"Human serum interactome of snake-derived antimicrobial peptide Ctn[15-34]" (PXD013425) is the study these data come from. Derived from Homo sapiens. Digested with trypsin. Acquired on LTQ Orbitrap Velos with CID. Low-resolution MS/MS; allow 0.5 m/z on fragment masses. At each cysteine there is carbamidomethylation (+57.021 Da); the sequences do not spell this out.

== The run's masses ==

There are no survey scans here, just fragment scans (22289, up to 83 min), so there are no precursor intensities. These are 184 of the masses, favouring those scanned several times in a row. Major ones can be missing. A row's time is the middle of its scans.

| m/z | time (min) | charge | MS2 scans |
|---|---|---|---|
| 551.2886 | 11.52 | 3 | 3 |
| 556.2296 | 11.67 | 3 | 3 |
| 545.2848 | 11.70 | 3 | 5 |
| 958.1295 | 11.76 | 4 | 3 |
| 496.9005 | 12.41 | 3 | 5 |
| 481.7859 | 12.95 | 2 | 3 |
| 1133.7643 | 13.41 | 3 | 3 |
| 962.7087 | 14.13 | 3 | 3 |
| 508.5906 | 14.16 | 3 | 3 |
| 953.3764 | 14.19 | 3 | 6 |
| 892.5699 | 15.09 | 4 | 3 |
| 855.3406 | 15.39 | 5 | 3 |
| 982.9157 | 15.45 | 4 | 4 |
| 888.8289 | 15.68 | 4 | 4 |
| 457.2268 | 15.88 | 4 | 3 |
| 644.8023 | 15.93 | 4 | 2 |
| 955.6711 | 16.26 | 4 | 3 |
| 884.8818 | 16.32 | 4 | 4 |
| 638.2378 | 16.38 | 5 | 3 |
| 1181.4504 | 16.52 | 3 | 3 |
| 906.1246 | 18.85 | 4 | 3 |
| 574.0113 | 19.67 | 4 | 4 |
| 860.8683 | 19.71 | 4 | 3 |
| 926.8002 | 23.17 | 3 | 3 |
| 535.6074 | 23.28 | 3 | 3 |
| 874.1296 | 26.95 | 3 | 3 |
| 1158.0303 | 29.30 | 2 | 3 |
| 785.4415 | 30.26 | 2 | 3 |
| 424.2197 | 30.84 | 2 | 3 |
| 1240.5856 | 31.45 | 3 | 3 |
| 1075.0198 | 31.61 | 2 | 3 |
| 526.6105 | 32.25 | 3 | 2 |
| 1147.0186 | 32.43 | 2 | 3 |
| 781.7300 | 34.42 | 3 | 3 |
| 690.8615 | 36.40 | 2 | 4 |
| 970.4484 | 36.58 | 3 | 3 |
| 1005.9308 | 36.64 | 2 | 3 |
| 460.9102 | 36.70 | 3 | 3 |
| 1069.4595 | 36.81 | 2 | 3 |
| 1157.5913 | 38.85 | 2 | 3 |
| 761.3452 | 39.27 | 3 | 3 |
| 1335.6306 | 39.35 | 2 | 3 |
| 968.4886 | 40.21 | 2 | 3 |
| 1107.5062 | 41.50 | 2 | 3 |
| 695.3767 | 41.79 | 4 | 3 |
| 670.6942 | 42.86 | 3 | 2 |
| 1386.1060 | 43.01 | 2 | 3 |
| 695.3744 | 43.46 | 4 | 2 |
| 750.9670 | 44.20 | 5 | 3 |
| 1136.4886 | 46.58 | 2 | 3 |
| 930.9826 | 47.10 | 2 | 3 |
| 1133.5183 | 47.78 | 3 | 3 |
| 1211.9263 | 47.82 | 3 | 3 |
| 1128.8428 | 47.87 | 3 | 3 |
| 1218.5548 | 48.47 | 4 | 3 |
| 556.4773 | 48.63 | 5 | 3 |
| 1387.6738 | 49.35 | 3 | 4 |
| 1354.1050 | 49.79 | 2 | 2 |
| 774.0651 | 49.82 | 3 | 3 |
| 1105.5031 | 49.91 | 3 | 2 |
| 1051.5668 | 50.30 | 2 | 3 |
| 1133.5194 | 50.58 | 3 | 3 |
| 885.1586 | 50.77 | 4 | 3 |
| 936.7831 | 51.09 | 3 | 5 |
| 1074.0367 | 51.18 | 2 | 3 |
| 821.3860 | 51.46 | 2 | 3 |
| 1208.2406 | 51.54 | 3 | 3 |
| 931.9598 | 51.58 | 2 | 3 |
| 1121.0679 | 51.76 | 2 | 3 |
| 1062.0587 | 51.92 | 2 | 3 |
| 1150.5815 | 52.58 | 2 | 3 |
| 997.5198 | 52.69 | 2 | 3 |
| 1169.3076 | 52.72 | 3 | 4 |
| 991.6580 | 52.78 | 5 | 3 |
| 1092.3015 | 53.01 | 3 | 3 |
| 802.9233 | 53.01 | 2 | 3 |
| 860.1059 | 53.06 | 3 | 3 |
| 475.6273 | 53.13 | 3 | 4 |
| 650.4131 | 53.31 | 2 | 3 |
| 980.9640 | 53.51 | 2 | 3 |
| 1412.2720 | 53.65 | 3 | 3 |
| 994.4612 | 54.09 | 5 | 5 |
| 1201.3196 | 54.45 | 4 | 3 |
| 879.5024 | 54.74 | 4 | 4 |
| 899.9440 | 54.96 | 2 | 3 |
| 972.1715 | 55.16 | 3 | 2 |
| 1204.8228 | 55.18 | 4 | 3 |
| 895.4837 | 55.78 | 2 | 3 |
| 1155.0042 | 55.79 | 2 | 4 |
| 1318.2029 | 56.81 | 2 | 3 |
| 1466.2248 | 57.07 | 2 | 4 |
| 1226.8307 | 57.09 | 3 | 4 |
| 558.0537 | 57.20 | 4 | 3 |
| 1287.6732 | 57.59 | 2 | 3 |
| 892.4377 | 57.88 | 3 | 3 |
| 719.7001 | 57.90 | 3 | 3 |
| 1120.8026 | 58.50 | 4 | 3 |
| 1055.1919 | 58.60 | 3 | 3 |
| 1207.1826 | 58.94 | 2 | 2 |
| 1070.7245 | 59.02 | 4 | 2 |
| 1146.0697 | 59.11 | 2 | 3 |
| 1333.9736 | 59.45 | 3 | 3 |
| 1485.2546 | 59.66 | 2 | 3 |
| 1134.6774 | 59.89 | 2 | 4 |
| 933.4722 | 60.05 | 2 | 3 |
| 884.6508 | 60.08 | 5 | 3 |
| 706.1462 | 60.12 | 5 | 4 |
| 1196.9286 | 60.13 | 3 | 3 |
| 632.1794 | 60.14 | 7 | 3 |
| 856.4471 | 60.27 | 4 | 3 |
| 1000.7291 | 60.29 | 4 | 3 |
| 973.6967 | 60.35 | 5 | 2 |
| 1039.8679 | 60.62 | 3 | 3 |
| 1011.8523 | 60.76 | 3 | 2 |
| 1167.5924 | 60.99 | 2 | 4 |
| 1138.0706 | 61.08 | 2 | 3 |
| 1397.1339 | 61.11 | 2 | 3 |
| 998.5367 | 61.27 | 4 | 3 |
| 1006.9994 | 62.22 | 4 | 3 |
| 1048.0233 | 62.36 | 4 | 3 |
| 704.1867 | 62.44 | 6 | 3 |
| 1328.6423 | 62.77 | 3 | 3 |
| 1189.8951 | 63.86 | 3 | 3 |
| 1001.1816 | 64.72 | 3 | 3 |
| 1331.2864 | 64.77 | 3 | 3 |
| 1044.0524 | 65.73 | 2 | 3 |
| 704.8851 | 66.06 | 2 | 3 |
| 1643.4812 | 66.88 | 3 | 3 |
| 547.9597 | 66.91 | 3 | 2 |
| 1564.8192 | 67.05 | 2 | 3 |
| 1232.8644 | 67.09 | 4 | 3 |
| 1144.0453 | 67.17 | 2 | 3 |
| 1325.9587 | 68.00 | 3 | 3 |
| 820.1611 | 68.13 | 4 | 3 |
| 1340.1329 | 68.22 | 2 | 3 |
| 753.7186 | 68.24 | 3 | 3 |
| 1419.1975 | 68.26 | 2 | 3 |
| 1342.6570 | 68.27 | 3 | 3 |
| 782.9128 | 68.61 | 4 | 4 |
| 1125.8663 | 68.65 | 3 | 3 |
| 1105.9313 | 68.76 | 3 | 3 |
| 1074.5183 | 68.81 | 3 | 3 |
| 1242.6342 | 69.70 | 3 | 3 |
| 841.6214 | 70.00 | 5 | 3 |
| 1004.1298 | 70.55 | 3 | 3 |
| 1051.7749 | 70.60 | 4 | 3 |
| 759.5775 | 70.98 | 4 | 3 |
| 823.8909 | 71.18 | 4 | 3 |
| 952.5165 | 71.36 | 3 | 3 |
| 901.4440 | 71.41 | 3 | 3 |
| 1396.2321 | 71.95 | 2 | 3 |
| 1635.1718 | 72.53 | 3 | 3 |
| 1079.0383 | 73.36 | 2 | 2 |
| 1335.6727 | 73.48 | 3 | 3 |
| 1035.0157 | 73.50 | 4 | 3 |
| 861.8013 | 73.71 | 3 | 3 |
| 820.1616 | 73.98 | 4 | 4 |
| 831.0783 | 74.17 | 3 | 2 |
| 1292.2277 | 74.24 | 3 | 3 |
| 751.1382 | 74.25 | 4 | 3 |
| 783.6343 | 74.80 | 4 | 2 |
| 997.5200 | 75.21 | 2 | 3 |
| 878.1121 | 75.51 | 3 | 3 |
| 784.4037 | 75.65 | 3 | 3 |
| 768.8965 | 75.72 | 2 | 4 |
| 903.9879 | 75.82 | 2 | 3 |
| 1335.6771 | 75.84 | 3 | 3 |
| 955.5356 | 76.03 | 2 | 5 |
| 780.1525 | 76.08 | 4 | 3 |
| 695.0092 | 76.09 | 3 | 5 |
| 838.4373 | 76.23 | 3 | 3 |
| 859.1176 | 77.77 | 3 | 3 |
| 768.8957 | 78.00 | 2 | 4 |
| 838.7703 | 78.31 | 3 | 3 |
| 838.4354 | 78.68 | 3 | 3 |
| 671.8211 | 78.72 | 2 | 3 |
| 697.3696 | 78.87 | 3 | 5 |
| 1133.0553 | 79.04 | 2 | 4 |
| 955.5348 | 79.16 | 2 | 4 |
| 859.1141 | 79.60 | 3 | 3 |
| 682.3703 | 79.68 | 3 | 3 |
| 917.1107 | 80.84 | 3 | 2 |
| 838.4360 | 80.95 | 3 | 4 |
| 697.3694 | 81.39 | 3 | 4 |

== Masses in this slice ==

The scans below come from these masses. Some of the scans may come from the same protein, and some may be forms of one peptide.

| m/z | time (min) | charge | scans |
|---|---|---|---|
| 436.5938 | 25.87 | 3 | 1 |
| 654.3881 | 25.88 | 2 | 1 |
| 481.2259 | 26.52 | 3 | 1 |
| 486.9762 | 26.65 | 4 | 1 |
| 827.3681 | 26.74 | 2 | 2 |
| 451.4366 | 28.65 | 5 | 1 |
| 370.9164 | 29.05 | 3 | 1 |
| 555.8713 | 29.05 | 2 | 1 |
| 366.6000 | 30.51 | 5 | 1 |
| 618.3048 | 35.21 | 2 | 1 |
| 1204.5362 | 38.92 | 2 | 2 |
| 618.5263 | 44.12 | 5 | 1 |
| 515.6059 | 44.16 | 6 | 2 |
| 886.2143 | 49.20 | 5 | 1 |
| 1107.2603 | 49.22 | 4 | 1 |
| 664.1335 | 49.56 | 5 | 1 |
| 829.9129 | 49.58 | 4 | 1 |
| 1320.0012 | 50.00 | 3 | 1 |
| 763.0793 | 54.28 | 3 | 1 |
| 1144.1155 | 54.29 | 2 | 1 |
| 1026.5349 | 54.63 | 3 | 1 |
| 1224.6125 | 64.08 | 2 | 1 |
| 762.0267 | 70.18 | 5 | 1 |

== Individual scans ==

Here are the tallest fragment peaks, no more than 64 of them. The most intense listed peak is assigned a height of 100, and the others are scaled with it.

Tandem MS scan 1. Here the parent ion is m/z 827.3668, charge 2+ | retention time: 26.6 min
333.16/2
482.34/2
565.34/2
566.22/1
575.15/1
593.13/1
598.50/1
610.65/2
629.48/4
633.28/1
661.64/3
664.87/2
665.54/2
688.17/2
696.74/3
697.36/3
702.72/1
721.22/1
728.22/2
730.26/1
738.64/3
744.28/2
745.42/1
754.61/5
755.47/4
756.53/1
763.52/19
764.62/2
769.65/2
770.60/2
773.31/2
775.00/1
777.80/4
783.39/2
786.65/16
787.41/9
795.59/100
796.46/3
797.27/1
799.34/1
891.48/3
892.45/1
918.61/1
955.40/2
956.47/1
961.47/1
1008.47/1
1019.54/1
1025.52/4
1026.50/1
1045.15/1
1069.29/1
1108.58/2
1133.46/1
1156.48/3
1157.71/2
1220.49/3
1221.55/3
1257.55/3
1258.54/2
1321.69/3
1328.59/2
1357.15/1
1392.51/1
Interpreted peaks:
b3	333.16
y5	629.48
y11^2+	661.64
y6	744.28
b13^2+	754.61
b7	763.52
b7 13C	764.62
y7	891.48
b9	1025.52
b9 13C	1026.50
y10	1220.49
y11	1321.69
Possible identities:
#1 NFATSNKM[Oxidation]DM[Oxidation]TFSK 0.99
From: Apolipoprotein B-100 (APOB, P04114)

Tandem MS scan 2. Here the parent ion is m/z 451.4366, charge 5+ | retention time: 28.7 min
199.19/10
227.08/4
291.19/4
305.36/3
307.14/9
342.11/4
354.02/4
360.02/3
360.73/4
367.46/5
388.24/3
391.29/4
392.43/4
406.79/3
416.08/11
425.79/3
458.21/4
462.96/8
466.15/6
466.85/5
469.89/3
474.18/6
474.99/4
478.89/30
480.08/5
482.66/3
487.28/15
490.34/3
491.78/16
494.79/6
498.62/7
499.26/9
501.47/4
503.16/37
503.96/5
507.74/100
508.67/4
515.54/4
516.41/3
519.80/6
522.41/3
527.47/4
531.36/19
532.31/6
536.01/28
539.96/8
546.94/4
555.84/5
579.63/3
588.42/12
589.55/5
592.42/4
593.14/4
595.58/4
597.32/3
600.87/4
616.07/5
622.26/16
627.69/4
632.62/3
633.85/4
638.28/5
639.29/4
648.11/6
Interpreted peaks:
a2	199.19
b2	227.08
y3	291.19
y7^2+ or b7^2+	416.08
y13^3+	507.74
b10^2+ or y10-18^2+	588.42
b15^3+	622.26
Possible identities:
#1 LLDHRVPQTDM[Oxidation]TFRHVGSK 0.98
From: Apolipoprotein B-100 (APOB, P04114)

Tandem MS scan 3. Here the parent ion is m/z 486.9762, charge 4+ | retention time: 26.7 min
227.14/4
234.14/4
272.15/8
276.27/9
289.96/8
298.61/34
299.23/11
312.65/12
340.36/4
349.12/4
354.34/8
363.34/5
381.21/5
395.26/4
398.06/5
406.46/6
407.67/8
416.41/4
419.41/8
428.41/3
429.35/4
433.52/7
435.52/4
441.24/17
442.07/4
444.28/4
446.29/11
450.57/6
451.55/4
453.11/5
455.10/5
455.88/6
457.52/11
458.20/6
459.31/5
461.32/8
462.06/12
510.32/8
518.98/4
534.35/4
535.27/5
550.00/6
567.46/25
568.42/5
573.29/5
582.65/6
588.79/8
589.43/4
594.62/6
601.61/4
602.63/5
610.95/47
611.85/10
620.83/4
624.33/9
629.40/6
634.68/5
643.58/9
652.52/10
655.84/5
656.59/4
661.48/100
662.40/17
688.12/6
Compared with scan 1, the neutral mass is about 291.16 Da heavier. The peaks in common include scan 1's y5 and y11^2+. Shifted by that mass: scan 1's b3 to 624.33 (b5 here).
Interpreted peaks:
y2	234.14
b5^2+	312.65
y3	381.21
y10^3+	407.67
y7^2+	446.29
y8^2+	510.32
y9^2+	567.46
y10^2+	610.95
b5	624.33
y5	629.40
y11-18^2+	652.52
y11^2+	661.48
Possible identities:
#1 YKNFATSNKM[Oxidation]DM[Oxidation]TFSK 0.99
From: Apolipoprotein B-100 (APOB, P04114)

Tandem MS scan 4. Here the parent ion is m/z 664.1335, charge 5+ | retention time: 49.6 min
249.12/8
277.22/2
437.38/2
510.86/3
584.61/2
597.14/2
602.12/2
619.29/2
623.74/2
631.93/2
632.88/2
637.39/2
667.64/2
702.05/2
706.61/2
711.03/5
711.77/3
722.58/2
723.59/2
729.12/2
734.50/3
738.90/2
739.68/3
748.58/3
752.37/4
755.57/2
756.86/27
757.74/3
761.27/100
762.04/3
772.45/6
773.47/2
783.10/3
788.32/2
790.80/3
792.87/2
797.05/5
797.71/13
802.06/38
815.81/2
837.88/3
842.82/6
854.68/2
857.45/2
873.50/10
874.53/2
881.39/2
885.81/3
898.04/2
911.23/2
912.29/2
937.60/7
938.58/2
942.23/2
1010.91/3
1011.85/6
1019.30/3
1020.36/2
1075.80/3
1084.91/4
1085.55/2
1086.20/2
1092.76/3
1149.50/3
Interpreted peaks:
a2	249.12
y7	772.45
y7 13C	773.47
y8	873.50
y8 13C	874.53
b17^2+	1019.30
b18^2+	1075.80
Possible identities:
#1 IYSLWEHSTKNHLQLEGLFFTNGEHTSK 0.99
From: Apolipoprotein B-100 (APOB, P04114)

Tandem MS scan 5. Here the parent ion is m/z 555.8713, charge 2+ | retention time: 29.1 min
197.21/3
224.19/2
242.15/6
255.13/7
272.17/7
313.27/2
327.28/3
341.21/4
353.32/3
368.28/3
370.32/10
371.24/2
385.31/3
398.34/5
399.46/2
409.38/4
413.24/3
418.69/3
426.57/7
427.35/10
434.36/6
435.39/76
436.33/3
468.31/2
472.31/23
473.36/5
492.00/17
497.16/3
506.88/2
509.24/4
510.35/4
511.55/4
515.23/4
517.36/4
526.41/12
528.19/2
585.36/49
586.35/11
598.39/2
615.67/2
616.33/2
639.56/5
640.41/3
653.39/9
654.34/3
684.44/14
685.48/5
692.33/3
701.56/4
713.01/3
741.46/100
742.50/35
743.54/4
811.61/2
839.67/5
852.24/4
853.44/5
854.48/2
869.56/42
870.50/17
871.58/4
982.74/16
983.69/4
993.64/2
Interpreted peaks:
b2-18	224.19
b2	242.15
y2-17	255.13
y2	272.17
b3-17	353.32
y3-17	368.28
b3	370.32
y3	385.31
b4-18	409.38
b4	427.35
y8^2+	435.39
y4	472.31
y4 13C	473.36
y9^2+	492.00
b5	526.41
y5	585.36
y5 13C	586.35
b6	639.56
b6 13C	640.41
y6	684.44
y6 13C	685.48
y7	741.46
y7 13C	742.50
b8	839.67
y8	869.56
y8 13C	870.50
y9	982.74
y9 13C	983.69
Possible identities:
#1 KIKGVISIPR 0.99
From: Apolipoprotein B-100 (APOB, P04114)

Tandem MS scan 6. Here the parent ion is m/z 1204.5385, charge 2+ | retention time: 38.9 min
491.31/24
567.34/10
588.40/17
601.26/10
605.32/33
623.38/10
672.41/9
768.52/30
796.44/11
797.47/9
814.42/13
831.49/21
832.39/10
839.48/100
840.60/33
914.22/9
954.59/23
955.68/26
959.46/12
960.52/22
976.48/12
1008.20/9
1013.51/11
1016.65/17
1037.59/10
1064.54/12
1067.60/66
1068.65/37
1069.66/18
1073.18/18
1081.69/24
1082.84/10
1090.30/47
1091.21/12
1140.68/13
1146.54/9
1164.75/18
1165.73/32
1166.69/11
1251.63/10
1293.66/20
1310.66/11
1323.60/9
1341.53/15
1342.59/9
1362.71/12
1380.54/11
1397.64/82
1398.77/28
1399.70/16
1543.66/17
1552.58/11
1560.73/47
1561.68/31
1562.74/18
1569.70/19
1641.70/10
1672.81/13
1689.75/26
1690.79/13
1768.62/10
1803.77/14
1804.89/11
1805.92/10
Interpreted peaks:
b4 or y4	491.31
y5-17 or b5-17	588.40
b5 or y5	605.32
y6	768.52
b7-17	831.49
b7-17 13C	832.39
y7	839.48
y7 13C	840.60
y8	954.59
y16^2+	959.46
y17^2+	1016.65
y9	1067.60
y9 13C	1068.65
y18^2+	1090.30
y11-17	1293.66
y11	1310.66
b11-18	1323.60
b11	1341.53
b11 13C	1342.59
y12	1397.64
y12 13C	1398.77
b13-17	1552.58
y13	1560.73
y13 13C	1561.68
b13	1569.70
y14-17	1672.81
y14	1689.75
y14 13C	1690.79
b15 or y15	1803.77
Possible identities:
#1 TQFNNNEYSQDLDAYNTKDK 0.99
From: Apolipoprotein B-100 (APOB, P04114)

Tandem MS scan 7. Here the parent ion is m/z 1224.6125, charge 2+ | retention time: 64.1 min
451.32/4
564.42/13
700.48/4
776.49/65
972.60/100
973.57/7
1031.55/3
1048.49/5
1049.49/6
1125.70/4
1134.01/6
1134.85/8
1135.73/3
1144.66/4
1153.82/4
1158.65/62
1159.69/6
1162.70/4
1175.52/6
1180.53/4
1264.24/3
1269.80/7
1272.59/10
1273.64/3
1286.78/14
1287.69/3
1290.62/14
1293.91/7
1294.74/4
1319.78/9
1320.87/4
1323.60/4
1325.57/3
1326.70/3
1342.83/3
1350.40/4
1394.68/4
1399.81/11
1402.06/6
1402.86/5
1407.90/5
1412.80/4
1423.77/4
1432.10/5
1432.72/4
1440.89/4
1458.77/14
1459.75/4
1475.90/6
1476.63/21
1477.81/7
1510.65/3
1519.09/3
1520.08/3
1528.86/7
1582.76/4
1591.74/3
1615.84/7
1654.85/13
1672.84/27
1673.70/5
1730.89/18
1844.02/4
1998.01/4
Interpreted peaks:
y3	451.32
y4	564.42
y6	776.49
y8	972.60
y8 13C	973.57
b9-18	1031.55
b9	1049.49
b10-18	1144.66
y9	1158.65
y9 13C	1159.69
b10	1162.70
y10-17	1269.80
b11-18	1272.59
y10	1286.78
y10 13C	1287.69
b11	1290.62
y11	1399.81
b12-18	1458.77
b12	1476.63
b12 13C	1477.81
y12	1528.86
y13	1615.84
b14-18	1654.85
b14	1672.84
b14 13C	1673.70
y14	1730.89
y15	1844.02
b17	1998.01
Possible identities:
#1 TIDQM[Oxidation]LN[Deamidated]SELQWPVPDIYLR 0.98
From: Apolipoprotein B-100 (APOB, P04114)

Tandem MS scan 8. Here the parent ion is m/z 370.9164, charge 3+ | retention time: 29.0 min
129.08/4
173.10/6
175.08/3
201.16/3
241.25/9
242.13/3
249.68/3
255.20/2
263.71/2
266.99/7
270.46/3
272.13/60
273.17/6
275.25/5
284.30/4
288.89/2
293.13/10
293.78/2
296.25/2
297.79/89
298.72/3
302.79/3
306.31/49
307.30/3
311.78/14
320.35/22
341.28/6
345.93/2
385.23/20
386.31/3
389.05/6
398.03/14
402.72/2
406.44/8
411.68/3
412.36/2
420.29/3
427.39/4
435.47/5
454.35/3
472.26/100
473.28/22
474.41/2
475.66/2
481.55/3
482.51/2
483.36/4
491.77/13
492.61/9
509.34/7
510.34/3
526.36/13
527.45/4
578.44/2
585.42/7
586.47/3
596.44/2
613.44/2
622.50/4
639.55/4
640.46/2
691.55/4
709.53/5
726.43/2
Same neutral mass as scan 5, in a different charge state and at about the same time. The peaks in common include scan 5's b5, b6, y2, y3, y4, y5 and y9^2+.
Interpreted peaks:
y1	175.08
b5^2+	263.71
y2	272.13
y5^2+	293.13
b6^2+	320.35
y3	385.23
y3 13C	386.31
b8^2+	420.29
y4	472.26
y4 13C	473.28
y9^2+	491.77
b5	526.36
b5 13C	527.45
y5	585.42
y5 13C	586.47
b6	639.55
b6 13C	640.46
b7	726.43
Possible identities:
#1 KIKGVISIPR 0.99
From: Apolipoprotein B-100 (APOB, P04114)

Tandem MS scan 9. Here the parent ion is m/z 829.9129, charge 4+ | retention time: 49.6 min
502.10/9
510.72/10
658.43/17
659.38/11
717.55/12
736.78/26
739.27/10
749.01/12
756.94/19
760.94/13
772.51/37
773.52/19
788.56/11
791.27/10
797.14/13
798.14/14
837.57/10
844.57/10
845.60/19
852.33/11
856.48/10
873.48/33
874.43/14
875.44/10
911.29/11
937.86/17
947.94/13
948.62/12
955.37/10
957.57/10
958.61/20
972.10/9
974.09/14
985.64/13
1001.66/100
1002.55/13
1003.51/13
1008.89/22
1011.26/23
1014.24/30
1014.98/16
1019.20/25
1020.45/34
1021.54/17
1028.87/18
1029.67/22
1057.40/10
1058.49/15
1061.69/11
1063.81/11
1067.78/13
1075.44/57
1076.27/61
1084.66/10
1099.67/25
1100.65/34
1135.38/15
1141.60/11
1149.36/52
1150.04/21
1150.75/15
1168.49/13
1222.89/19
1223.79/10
The same neutral mass as scan 4, in a different charge state and at about the same time. The peaks in common include that scan's b17^2+, b18^2+, y7 and y8.
Interpreted peaks:
y6	658.43
b12^2+	749.01
y7	772.51
y7 13C	773.52
y8-17	856.48
y8	873.48
y8 13C	874.43
y16^2+	911.29
y26^3+	1014.24
b17^2+	1019.20
y9	1020.45
y9 13C	1021.54
b18^2+	1075.44
b9-18	1099.67
y19^2+	1100.65
b19^2+	1149.36
b20^2+	1222.89
Possible identities:
#1 IYSLWEHSTKNHLQLEGLFFTNGEHTSK 0.99
From: Apolipoprotein B-100 (APOB, P04114)

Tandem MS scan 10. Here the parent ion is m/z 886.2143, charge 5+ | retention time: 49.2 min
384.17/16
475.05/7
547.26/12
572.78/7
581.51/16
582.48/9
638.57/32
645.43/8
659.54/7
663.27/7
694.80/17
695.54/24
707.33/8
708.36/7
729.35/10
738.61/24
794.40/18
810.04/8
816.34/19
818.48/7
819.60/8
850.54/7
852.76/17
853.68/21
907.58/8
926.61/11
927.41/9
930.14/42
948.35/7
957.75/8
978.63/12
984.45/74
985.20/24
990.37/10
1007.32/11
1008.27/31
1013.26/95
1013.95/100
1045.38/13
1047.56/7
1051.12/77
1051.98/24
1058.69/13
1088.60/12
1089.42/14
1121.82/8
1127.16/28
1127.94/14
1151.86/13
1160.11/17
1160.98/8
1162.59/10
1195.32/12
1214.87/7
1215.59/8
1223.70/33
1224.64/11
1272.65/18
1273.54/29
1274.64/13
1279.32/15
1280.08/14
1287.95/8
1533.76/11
Interpreted peaks:
b8^2+	475.05
y5	547.26
b11^2+	638.57
b12^2+	694.80
y6	707.33
b13^2+	738.61
y7	794.40
y22^3+	816.34
y14^2+	818.48
y8	907.58
b16^2+	926.61
y25^3+	930.14
b8	948.35
y16^2+	957.75
y26^3+	984.45
y9-18 or b17^2+	990.37
y9 or y17^2+	1008.27
y27^3+	1013.26
b9	1047.56
y28^3+	1051.12
y18^2+	1058.69
y29^3+	1088.60
y30^3+	1127.16
y20^2+	1151.86
y31^3+	1160.11
b10	1162.59
y21^2+	1195.32
y22^2+	1223.70
Possible identities:
#1 YHM[Oxidation]KADSVVDLLSYNVQGSGETTYDHKNTFTLSCDGSLR with an M+2 precursor 0.80
#2 YHM[Oxidation]KADSVVDLLSYNVQGSGETTYDHKN[Deamidated]TFTLSCDGSLR with an M+1 precursor 0.10
From: Apolipoprotein B-100 (APOB, P04114)

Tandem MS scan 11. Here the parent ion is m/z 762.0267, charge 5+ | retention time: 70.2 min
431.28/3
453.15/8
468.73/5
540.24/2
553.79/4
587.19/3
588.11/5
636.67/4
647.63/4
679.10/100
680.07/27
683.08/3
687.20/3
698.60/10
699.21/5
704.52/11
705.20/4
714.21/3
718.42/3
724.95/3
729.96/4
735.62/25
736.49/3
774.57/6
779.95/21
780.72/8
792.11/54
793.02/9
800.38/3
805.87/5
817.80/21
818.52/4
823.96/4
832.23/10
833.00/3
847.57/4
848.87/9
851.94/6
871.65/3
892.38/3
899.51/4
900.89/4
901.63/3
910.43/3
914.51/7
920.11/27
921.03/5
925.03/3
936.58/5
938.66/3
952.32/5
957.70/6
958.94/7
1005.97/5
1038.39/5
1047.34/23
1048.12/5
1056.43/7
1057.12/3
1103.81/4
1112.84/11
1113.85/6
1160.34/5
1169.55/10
Interpreted peaks:
y12^2+	679.10
b14^2+	704.52
y13^2+	735.62
y14^2+	792.11
b16^2+	832.23
y15^2+	848.87
y25^3+	920.11
b9	936.58
b21^2+	1112.84
b22^2+	1169.55
Possible identities:
#1 AVSM[Oxidation]PSFSILGSDVRVPSYTLILPSLELPVLHVPR 0.90
From: Apolipoprotein B-100 (APOB, P04114)

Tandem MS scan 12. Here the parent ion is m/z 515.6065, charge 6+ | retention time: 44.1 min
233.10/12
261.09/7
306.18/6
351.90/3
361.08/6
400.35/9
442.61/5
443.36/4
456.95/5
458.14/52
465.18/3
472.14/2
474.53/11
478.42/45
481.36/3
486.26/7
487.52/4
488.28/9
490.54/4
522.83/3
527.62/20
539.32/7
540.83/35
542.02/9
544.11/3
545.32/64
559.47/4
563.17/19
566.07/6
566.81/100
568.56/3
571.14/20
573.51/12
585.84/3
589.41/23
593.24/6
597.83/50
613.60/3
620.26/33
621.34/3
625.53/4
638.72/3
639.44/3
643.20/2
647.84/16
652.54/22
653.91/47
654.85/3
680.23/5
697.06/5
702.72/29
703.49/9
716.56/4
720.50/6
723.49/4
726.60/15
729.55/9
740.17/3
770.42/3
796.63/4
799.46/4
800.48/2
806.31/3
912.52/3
Interpreted peaks:
b7^2+	400.35
y4	474.53
y10^2+	540.83
y15^3+	571.14
b5	573.51
y16^3+	620.26
y17^3+	653.91
b6	702.72
y19^3+	726.60
Possible identities:
#1 FLLKAEPLAFTFSHDYKGSTSHHLVSR 0.99
From: Apolipoprotein B-100 (APOB, P04114)

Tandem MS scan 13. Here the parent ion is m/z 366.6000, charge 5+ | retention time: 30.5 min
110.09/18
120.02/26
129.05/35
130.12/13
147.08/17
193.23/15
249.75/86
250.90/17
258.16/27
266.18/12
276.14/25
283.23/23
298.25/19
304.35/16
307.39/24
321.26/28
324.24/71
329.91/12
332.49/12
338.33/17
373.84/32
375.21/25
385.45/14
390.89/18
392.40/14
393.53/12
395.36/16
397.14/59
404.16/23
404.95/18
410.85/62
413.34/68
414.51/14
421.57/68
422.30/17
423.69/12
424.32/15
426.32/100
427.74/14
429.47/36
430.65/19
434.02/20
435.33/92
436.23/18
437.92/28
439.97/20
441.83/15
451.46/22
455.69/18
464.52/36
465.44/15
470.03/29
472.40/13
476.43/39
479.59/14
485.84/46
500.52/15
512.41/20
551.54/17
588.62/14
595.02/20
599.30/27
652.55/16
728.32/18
Interpreted peaks:
imm. H	110.09
imm. F	120.02
y1-18	129.05
y1	147.08
y2-18	258.16
b2	266.18
y2	276.14
b5^2+	321.26
y6^2+	373.84
y3	375.21
y10^3+	397.14
b3	413.34
b3 13C	414.51
b7^2+	421.57
y11^3+	435.33
y7^2+	437.92
y4	512.41
y9^2+	551.54
y10^2+	595.02
y5	599.30
y11^2+	652.55
Possible identities:
#1 HKFLDSNIKFSHVEK 0.99
From: Apolipoprotein B-100 (APOB, P04114)

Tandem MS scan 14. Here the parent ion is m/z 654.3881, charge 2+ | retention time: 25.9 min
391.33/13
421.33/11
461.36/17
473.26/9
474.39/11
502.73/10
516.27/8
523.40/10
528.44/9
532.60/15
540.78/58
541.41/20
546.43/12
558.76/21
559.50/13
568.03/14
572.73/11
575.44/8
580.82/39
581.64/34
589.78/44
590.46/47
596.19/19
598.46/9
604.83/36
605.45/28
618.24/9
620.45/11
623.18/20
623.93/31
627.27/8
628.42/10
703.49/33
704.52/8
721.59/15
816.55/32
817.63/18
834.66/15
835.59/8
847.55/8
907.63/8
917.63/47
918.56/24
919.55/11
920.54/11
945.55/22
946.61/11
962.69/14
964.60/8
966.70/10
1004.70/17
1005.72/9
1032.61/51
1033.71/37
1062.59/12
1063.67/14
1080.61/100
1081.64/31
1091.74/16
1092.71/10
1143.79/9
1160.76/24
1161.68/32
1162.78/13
Interpreted peaks:
b3	391.33
y4	461.36
b4-18	474.39
y9^2+	540.78
y10^2+	604.83
b5	605.45
y6	703.49
y6 13C	704.52
y7	816.55
y7 13C	817.63
b7	847.55
y8	917.63
y8 13C	918.56
y9-17	1063.67
y9	1080.61
y9 13C	1081.64
b10-18	1143.79
b10	1161.68
b10 13C	1162.78
Possible identities:
#1 VKYTLNKNSLK 0.99
From: Apolipoprotein B-100 (APOB, P04114)

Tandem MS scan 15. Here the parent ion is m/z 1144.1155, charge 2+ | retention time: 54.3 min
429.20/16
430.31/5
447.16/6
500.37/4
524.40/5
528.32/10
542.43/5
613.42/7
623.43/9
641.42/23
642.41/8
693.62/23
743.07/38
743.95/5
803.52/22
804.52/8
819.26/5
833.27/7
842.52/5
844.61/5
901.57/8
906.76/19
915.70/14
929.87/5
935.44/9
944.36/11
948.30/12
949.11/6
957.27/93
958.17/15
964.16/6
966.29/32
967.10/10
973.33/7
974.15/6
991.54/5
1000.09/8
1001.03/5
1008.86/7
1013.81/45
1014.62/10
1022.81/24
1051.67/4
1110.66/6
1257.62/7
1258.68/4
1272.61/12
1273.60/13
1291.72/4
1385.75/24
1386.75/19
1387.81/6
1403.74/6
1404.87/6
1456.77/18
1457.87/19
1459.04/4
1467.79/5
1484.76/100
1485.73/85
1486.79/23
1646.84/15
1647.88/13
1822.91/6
Interpreted peaks:
a5	500.37
b5	528.32
a6	613.42
b6-18	623.43
b6	641.42
b6 13C	642.41
b12^2+	693.62
b13^2+	743.07
y7	803.52
y7 13C	804.52
b16^2+	915.70
b17-18^2+	957.27
b17^2+	966.29
y17-18^2+ or b18-18^2+	1013.81
y17^2+ or b18^2+	1022.81
b10	1110.66
b11	1257.62
b11 13C	1258.68
b12	1385.75
b12 13C	1386.75
a13	1456.77
b13-17	1467.79
b13	1484.76
b13 13C	1485.73
y14	1646.84
y14 13C	1647.88
Possible identities:
#1 SVGFHLPSREFQVPTFTIPK 0.99
From: Apolipoprotein B-100 (APOB, P04114)

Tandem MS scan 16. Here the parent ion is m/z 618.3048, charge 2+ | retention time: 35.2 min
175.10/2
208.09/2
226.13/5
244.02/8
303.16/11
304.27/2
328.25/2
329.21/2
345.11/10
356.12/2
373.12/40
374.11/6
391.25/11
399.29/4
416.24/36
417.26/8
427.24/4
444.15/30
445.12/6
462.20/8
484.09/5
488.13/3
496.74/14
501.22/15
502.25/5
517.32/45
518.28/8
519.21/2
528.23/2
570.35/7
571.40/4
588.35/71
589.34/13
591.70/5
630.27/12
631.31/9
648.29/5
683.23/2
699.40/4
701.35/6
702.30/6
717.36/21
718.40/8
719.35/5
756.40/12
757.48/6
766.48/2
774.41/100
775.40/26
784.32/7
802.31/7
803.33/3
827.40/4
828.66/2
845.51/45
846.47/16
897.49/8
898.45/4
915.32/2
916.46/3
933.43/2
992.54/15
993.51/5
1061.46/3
Interpreted peaks:
y1	175.10
b2-18	226.13
b2	244.02
y2	303.16
b3-18	373.12
b3	391.25
y3-17	399.29
y3	416.24
y3 13C	417.26
b4-18	444.15
b4	462.20
y9^2+	496.74
b5-18	501.22
y4	517.32
y4 13C	518.28
b5	519.21
y5-18	570.35
y5	588.35
y5 13C	589.34
b6-18	630.27
b6	648.29
y6-18	699.40
b7-18	701.35
b7-17	702.30
y6	717.36
y6 13C	718.40
y7-18	756.40
y7	774.41
y7 13C	775.40
b8-18	802.31
y8-18	827.40
y8	845.51
y8 13C	846.47
b9-18	915.32
b9-17	916.46
b9	933.43
y9	992.54
y9 13C	993.51
b10	1061.46
Possible identities:
#1 ENFAGEATLQR 0.99
From: Apolipoprotein B-100 (APOB, P04114)

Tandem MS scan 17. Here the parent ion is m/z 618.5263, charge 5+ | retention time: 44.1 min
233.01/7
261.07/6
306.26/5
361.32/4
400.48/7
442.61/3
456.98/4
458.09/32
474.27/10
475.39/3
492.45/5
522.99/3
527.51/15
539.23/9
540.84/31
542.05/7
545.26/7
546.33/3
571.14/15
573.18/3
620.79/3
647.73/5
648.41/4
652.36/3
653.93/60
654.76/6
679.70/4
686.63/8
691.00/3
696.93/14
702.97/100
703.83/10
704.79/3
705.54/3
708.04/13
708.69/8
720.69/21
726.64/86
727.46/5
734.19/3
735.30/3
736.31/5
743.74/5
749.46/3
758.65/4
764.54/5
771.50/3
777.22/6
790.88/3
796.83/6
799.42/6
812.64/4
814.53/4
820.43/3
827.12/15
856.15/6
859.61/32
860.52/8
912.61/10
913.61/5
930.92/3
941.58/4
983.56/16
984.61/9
Same neutral mass as scan 12, at another charge and at about the same time. Recurring here: that scan's y4, y10^2+, y15^3+, y17^3+ and y19^3+.
Interpreted peaks:
b2	261.07
y3	361.32
y4	474.27
y4 13C	475.39
y10^2+	540.84
y15^3+	571.14
y17^3+	653.93
y12^2+	686.63
y18^3+	702.97
y19^3+	726.64
b7	799.42
b22^3+	827.12
b15^2+	859.61
b8	912.61
b8 13C	913.61
b9	983.56
b9 13C	984.61
Possible identities:
#1 FLLKAEPLAFTFSHDYKGSTSHHLVSR 0.99
From: Apolipoprotein B-100 (APOB, P04114)

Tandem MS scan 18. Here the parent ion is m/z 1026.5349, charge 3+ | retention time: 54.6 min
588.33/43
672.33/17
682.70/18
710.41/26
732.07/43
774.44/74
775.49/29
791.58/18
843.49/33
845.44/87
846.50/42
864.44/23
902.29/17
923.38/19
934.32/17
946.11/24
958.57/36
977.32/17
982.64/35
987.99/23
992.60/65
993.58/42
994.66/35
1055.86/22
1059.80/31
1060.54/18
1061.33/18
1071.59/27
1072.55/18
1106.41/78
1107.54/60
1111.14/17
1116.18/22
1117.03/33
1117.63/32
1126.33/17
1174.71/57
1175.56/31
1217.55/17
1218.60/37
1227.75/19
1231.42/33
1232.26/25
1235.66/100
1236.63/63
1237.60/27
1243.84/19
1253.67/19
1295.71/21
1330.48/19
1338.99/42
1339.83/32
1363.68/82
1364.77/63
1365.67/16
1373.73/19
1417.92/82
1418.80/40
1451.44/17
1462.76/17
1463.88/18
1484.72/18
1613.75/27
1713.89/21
Interpreted peaks:
y5	588.33
b7-18	710.41
y13^2+	732.07
y7	774.44
y7 13C	775.49
b8	843.49
y8	845.44
y8 13C	846.50
b9	958.57
y9	992.60
y9 13C	993.58
y18^2+	1059.80
b10	1071.59
b10 13C	1072.55
b19^2+	1116.18
y19^2+	1117.03
y20^2+	1174.71
y11-18	1217.55
y21^2+	1231.42
y11	1235.66
y11 13C	1236.63
y23^2+	1338.99
y12	1363.68
y12 13C	1364.77
y25^2+	1417.92
b26^2+	1451.44
y13	1462.76
y13 13C	1463.88
b13	1484.72
b14	1613.75
Possible identities:
#1 LQGTSKIDDIWNLEVKENFAGEATLQR with an M+2 precursor 0.98
From: Apolipoprotein B-100 (APOB, P04114)

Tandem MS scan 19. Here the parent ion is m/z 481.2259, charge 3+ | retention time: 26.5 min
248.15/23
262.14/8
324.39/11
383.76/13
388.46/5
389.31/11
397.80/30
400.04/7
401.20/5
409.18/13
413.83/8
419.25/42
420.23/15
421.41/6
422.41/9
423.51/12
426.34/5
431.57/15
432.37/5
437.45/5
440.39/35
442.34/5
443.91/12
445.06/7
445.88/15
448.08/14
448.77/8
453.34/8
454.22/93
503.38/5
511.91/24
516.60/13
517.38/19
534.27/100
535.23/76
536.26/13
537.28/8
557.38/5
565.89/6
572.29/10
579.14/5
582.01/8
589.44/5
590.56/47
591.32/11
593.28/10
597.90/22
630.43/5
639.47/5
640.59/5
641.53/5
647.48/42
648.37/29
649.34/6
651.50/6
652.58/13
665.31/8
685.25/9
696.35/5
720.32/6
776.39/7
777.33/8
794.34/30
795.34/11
Interpreted peaks:
y2	248.15
b2	262.14
b6^2+	397.80
b3	409.18
y4	420.23
y4 13C	421.41
y8^2+	453.34
b7^2+	454.22
b8^2+	511.91
y9^2+	517.38
y5	535.23
y5 13C	536.26
y10^2+	590.56
b10^2+	597.90
b5	665.31
b6-18	776.39
y7	777.33
b6	794.34
b6 13C	795.34
Possible identities:
#1 M[Oxidation]NFKQELN[Deamidated]GN[Deamidated]TK 0.90
From: Apolipoprotein B-100 (APOB, P04114)

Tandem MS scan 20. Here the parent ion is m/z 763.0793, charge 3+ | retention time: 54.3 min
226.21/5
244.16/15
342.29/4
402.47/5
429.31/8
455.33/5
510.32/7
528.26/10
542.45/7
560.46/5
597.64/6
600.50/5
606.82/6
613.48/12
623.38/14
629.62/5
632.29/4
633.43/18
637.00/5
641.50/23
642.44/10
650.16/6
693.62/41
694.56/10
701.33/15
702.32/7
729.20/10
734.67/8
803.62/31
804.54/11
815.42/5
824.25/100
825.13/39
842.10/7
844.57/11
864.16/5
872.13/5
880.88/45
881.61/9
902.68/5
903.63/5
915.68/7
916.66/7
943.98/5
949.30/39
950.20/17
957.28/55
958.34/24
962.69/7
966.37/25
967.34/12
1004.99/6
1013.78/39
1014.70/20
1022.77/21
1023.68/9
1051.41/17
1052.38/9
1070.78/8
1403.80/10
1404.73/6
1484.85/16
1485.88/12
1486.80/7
The same neutral mass as scan 15, at another charge and at about the same time. Recurring here: that scan's b5, b6, b12^2+, b13, b16^2+, b17^2+ and y7.
Interpreted peaks:
y2 or b3	244.16
y7^2+	402.47
b5-18	510.32
b5	528.26
a6	613.48
b6-18	623.38
b11^2+	629.62
y16^3+	633.43
b6	641.50
b6 13C	642.44
b12^2+	693.62
y18^3+	701.33
y7	803.62
y7 13C	804.54
y14^2+	824.25
b15^2+	842.10
y15^2+	880.88
y8	902.68
b16^2+	915.68
y16^2+	949.30
b17-18^2+	957.28
b17^2+	966.37
b18-18^2+ or y17-18^2+	1013.78
y17^2+ or b18^2+	1022.77
y18^2+	1051.41
b13	1484.85
b13 13C	1485.88
Possible identities:
#1 SVGFHLPSREFQVPTFTIPK 0.99
From: Apolipoprotein B-100 (APOB, P04114)

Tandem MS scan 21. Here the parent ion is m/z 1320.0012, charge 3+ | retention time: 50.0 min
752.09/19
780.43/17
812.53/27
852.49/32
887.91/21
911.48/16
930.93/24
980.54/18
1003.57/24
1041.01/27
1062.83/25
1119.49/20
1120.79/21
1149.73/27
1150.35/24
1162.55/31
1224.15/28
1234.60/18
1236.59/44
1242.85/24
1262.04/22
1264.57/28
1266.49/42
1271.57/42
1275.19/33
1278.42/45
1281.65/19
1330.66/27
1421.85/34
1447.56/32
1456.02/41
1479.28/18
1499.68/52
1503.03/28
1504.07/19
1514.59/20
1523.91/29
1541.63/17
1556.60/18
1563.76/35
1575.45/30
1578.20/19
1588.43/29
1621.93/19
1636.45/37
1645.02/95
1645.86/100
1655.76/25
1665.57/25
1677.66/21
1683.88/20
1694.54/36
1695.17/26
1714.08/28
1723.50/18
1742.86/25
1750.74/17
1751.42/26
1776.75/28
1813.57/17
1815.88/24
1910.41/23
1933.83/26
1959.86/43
Interpreted peaks:
y8	812.53
y9	911.48
b18-18^2+	1003.57
y12	1264.57
b35^3+	1271.57
y27^2+ or b26^2+	1456.02
y28^2+	1499.68
y29^2+	1563.76
y31^2+	1695.17
y32^2+	1751.42
Possible identities:
#1 VN[Deamidated]QNLVYESGSLNFSKLEIQSQVDSQ[Deamidated]HVGHSVLTAK 0.15
#2 VNQNLVYESGSLNFSKLEIQSQVDSQ[Deamidated]HVGHSVLTAK with an M+1 precursor 0.15
#3 VNQN[Deamidated]LVYESGSLNFSKLEIQSQVDSQ[Deamidated]HVGHSVLTAK 0.10
#4 VNQ[Deamidated]NLVYESGSLNFSKLEIQSQVDSQ[Deamidated]HVGHSVLTAK 0.05
From: Apolipoprotein B-100 (APOB, P04114), if the peptide is right

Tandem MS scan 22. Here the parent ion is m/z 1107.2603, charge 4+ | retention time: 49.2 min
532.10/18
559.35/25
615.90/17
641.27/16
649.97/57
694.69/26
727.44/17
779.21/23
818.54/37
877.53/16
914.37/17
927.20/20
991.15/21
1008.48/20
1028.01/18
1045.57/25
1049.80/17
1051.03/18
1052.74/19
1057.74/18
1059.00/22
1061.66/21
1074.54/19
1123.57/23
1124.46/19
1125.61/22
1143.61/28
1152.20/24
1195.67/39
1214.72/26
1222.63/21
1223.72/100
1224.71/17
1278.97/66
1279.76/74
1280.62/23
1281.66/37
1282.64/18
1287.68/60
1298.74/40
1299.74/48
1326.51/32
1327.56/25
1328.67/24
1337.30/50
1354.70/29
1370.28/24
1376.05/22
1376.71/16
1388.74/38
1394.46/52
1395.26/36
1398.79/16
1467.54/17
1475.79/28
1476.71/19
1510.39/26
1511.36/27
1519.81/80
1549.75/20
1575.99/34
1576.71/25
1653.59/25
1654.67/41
Interpreted peaks:
y14^2+	818.54
b15^2+	877.53
b16^2+	927.20
b17^2+	991.15
y9	1008.48
b28^3+	1057.74
y22-18^2+	1214.72
y33^3+	1222.63
y22^2+	1223.72
y23^2+	1287.68
y24^2+	1337.30
b12	1388.74
y25^2+	1394.46
b13	1475.79
b13 13C	1476.71
y27^2+	1519.81
y28^2+	1575.99
Possible identities:
#1 YHM[Oxidation]KADSVVDLLSYN[Deamidated]VQGSGETTYDHKNTFTLSCDGSLR 0.50
#2 YHM[Oxidation]KADSVVDLLSYNVQGSGETTYDHKN[Deamidated]TFTLSCDGSLR 0.20
From: Apolipoprotein B-100 (APOB, P04114), if the peptide is right

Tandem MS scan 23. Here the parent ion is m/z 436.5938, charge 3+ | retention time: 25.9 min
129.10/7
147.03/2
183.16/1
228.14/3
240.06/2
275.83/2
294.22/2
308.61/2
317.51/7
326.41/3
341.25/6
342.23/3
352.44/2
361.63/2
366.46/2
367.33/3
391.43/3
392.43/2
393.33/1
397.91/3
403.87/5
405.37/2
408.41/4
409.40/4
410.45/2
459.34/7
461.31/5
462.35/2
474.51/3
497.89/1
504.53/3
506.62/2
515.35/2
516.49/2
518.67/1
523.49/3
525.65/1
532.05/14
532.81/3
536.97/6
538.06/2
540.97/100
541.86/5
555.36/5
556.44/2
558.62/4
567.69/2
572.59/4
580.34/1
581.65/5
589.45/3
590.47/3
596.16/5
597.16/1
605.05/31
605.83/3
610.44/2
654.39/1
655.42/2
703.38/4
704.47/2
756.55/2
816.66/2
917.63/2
The same neutral mass as scan 14, in a different charge state and at about the same time. Recurring here: scan 14's y4, y6, y7, y8, y9^2+ and y10^2+.
Interpreted peaks:
y1-18	129.10
b2	228.14
y8^2+	459.34
y4	461.31
y4 13C	462.35
y9-18^2+	532.05
y9^2+	540.97
y5	589.45
y10^2+	605.05
y6	703.38
y7	816.66
y8	917.63
Possible identities:
#1 VKYTLNKNSLK 0.99
From: Apolipoprotein B-100 (APOB, P04114)

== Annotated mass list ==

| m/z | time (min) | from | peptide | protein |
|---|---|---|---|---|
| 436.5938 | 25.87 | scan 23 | VKYTLNKNSLK | APOB |
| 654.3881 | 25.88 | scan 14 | VKYTLNKNSLK | APOB |
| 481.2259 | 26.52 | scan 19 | M[Oxidation]NFKQELN[Deamidated]GN[Deamidated]TK | APOB |
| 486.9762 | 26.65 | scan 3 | YKNFATSNKM[Oxidation]DM[Oxidation]TFSK | APOB |
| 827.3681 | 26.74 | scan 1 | NFATSNKM[Oxidation]DM[Oxidation]TFSK | APOB |
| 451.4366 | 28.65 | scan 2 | LLDHRVPQTDM[Oxidation]TFRHVGSK | APOB |
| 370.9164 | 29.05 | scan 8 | KIKGVISIPR | APOB |
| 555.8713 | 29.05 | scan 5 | KIKGVISIPR | APOB |
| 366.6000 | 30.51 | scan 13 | HKFLDSNIKFSHVEK | APOB |
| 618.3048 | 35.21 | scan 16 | ENFAGEATLQR | APOB |
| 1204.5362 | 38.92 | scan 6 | TQFNNNEYSQDLDAYNTKDK | APOB |
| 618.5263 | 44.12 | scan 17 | FLLKAEPLAFTFSHDYKGSTSHHLVSR | APOB |
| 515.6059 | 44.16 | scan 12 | FLLKAEPLAFTFSHDYKGSTSHHLVSR | APOB |
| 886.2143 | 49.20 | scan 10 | YHM[Oxidation]KADSVVDLLSYNVQGSGETTYDHKNTFTLSCDGSLR with an M+2 precursor (uncertain) | APOB |
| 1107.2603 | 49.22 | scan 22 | YHM[Oxidation]KADSVVDLLSYN[Deamidated]VQGSGETTYDHKNTFTLSCDGSLR (uncertain) | APOB, if the peptide is right |
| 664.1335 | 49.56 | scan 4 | IYSLWEHSTKNHLQLEGLFFTNGEHTSK | APOB |
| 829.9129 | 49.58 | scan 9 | IYSLWEHSTKNHLQLEGLFFTNGEHTSK | APOB |
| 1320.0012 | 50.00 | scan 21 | VN[Deamidated]QNLVYESGSLNFSKLEIQSQVDSQ[Deamidated]HVGHSVLTAK (only a guess) | APOB, if the peptide is right |
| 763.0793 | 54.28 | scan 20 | SVGFHLPSREFQVPTFTIPK | APOB |
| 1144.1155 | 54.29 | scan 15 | SVGFHLPSREFQVPTFTIPK | APOB |
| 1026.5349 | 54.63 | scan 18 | LQGTSKIDDIWNLEVKENFAGEATLQR with an M+2 precursor | APOB |
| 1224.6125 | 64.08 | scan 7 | TIDQM[Oxidation]LN[Deamidated]SELQWPVPDIYLR | APOB |
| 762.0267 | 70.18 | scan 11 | AVSM[Oxidation]PSFSILGSDVRVPSYTLILPSLELPVLHVPR | APOB |

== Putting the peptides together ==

- Scans 1, 2, 3, 4, 5, 6, 7, 8, 9, 10, 11, 12, 13, 14, 15, 16, 17, 18, 19, 20 and 23: 16 peptides of Apolipoprotein B-100 (APOB, P04114). These scans cover residues 1119-1128, 1211-1229, 1285-1295, 1325-1344, 1389-1442, 1578-1593, 1931-1957, 1985-2004, 2675-2694, 3277-3311, 3438-3449 and 3532-3586 of its 4563 residues. Scans 21 and 22 may belong here too.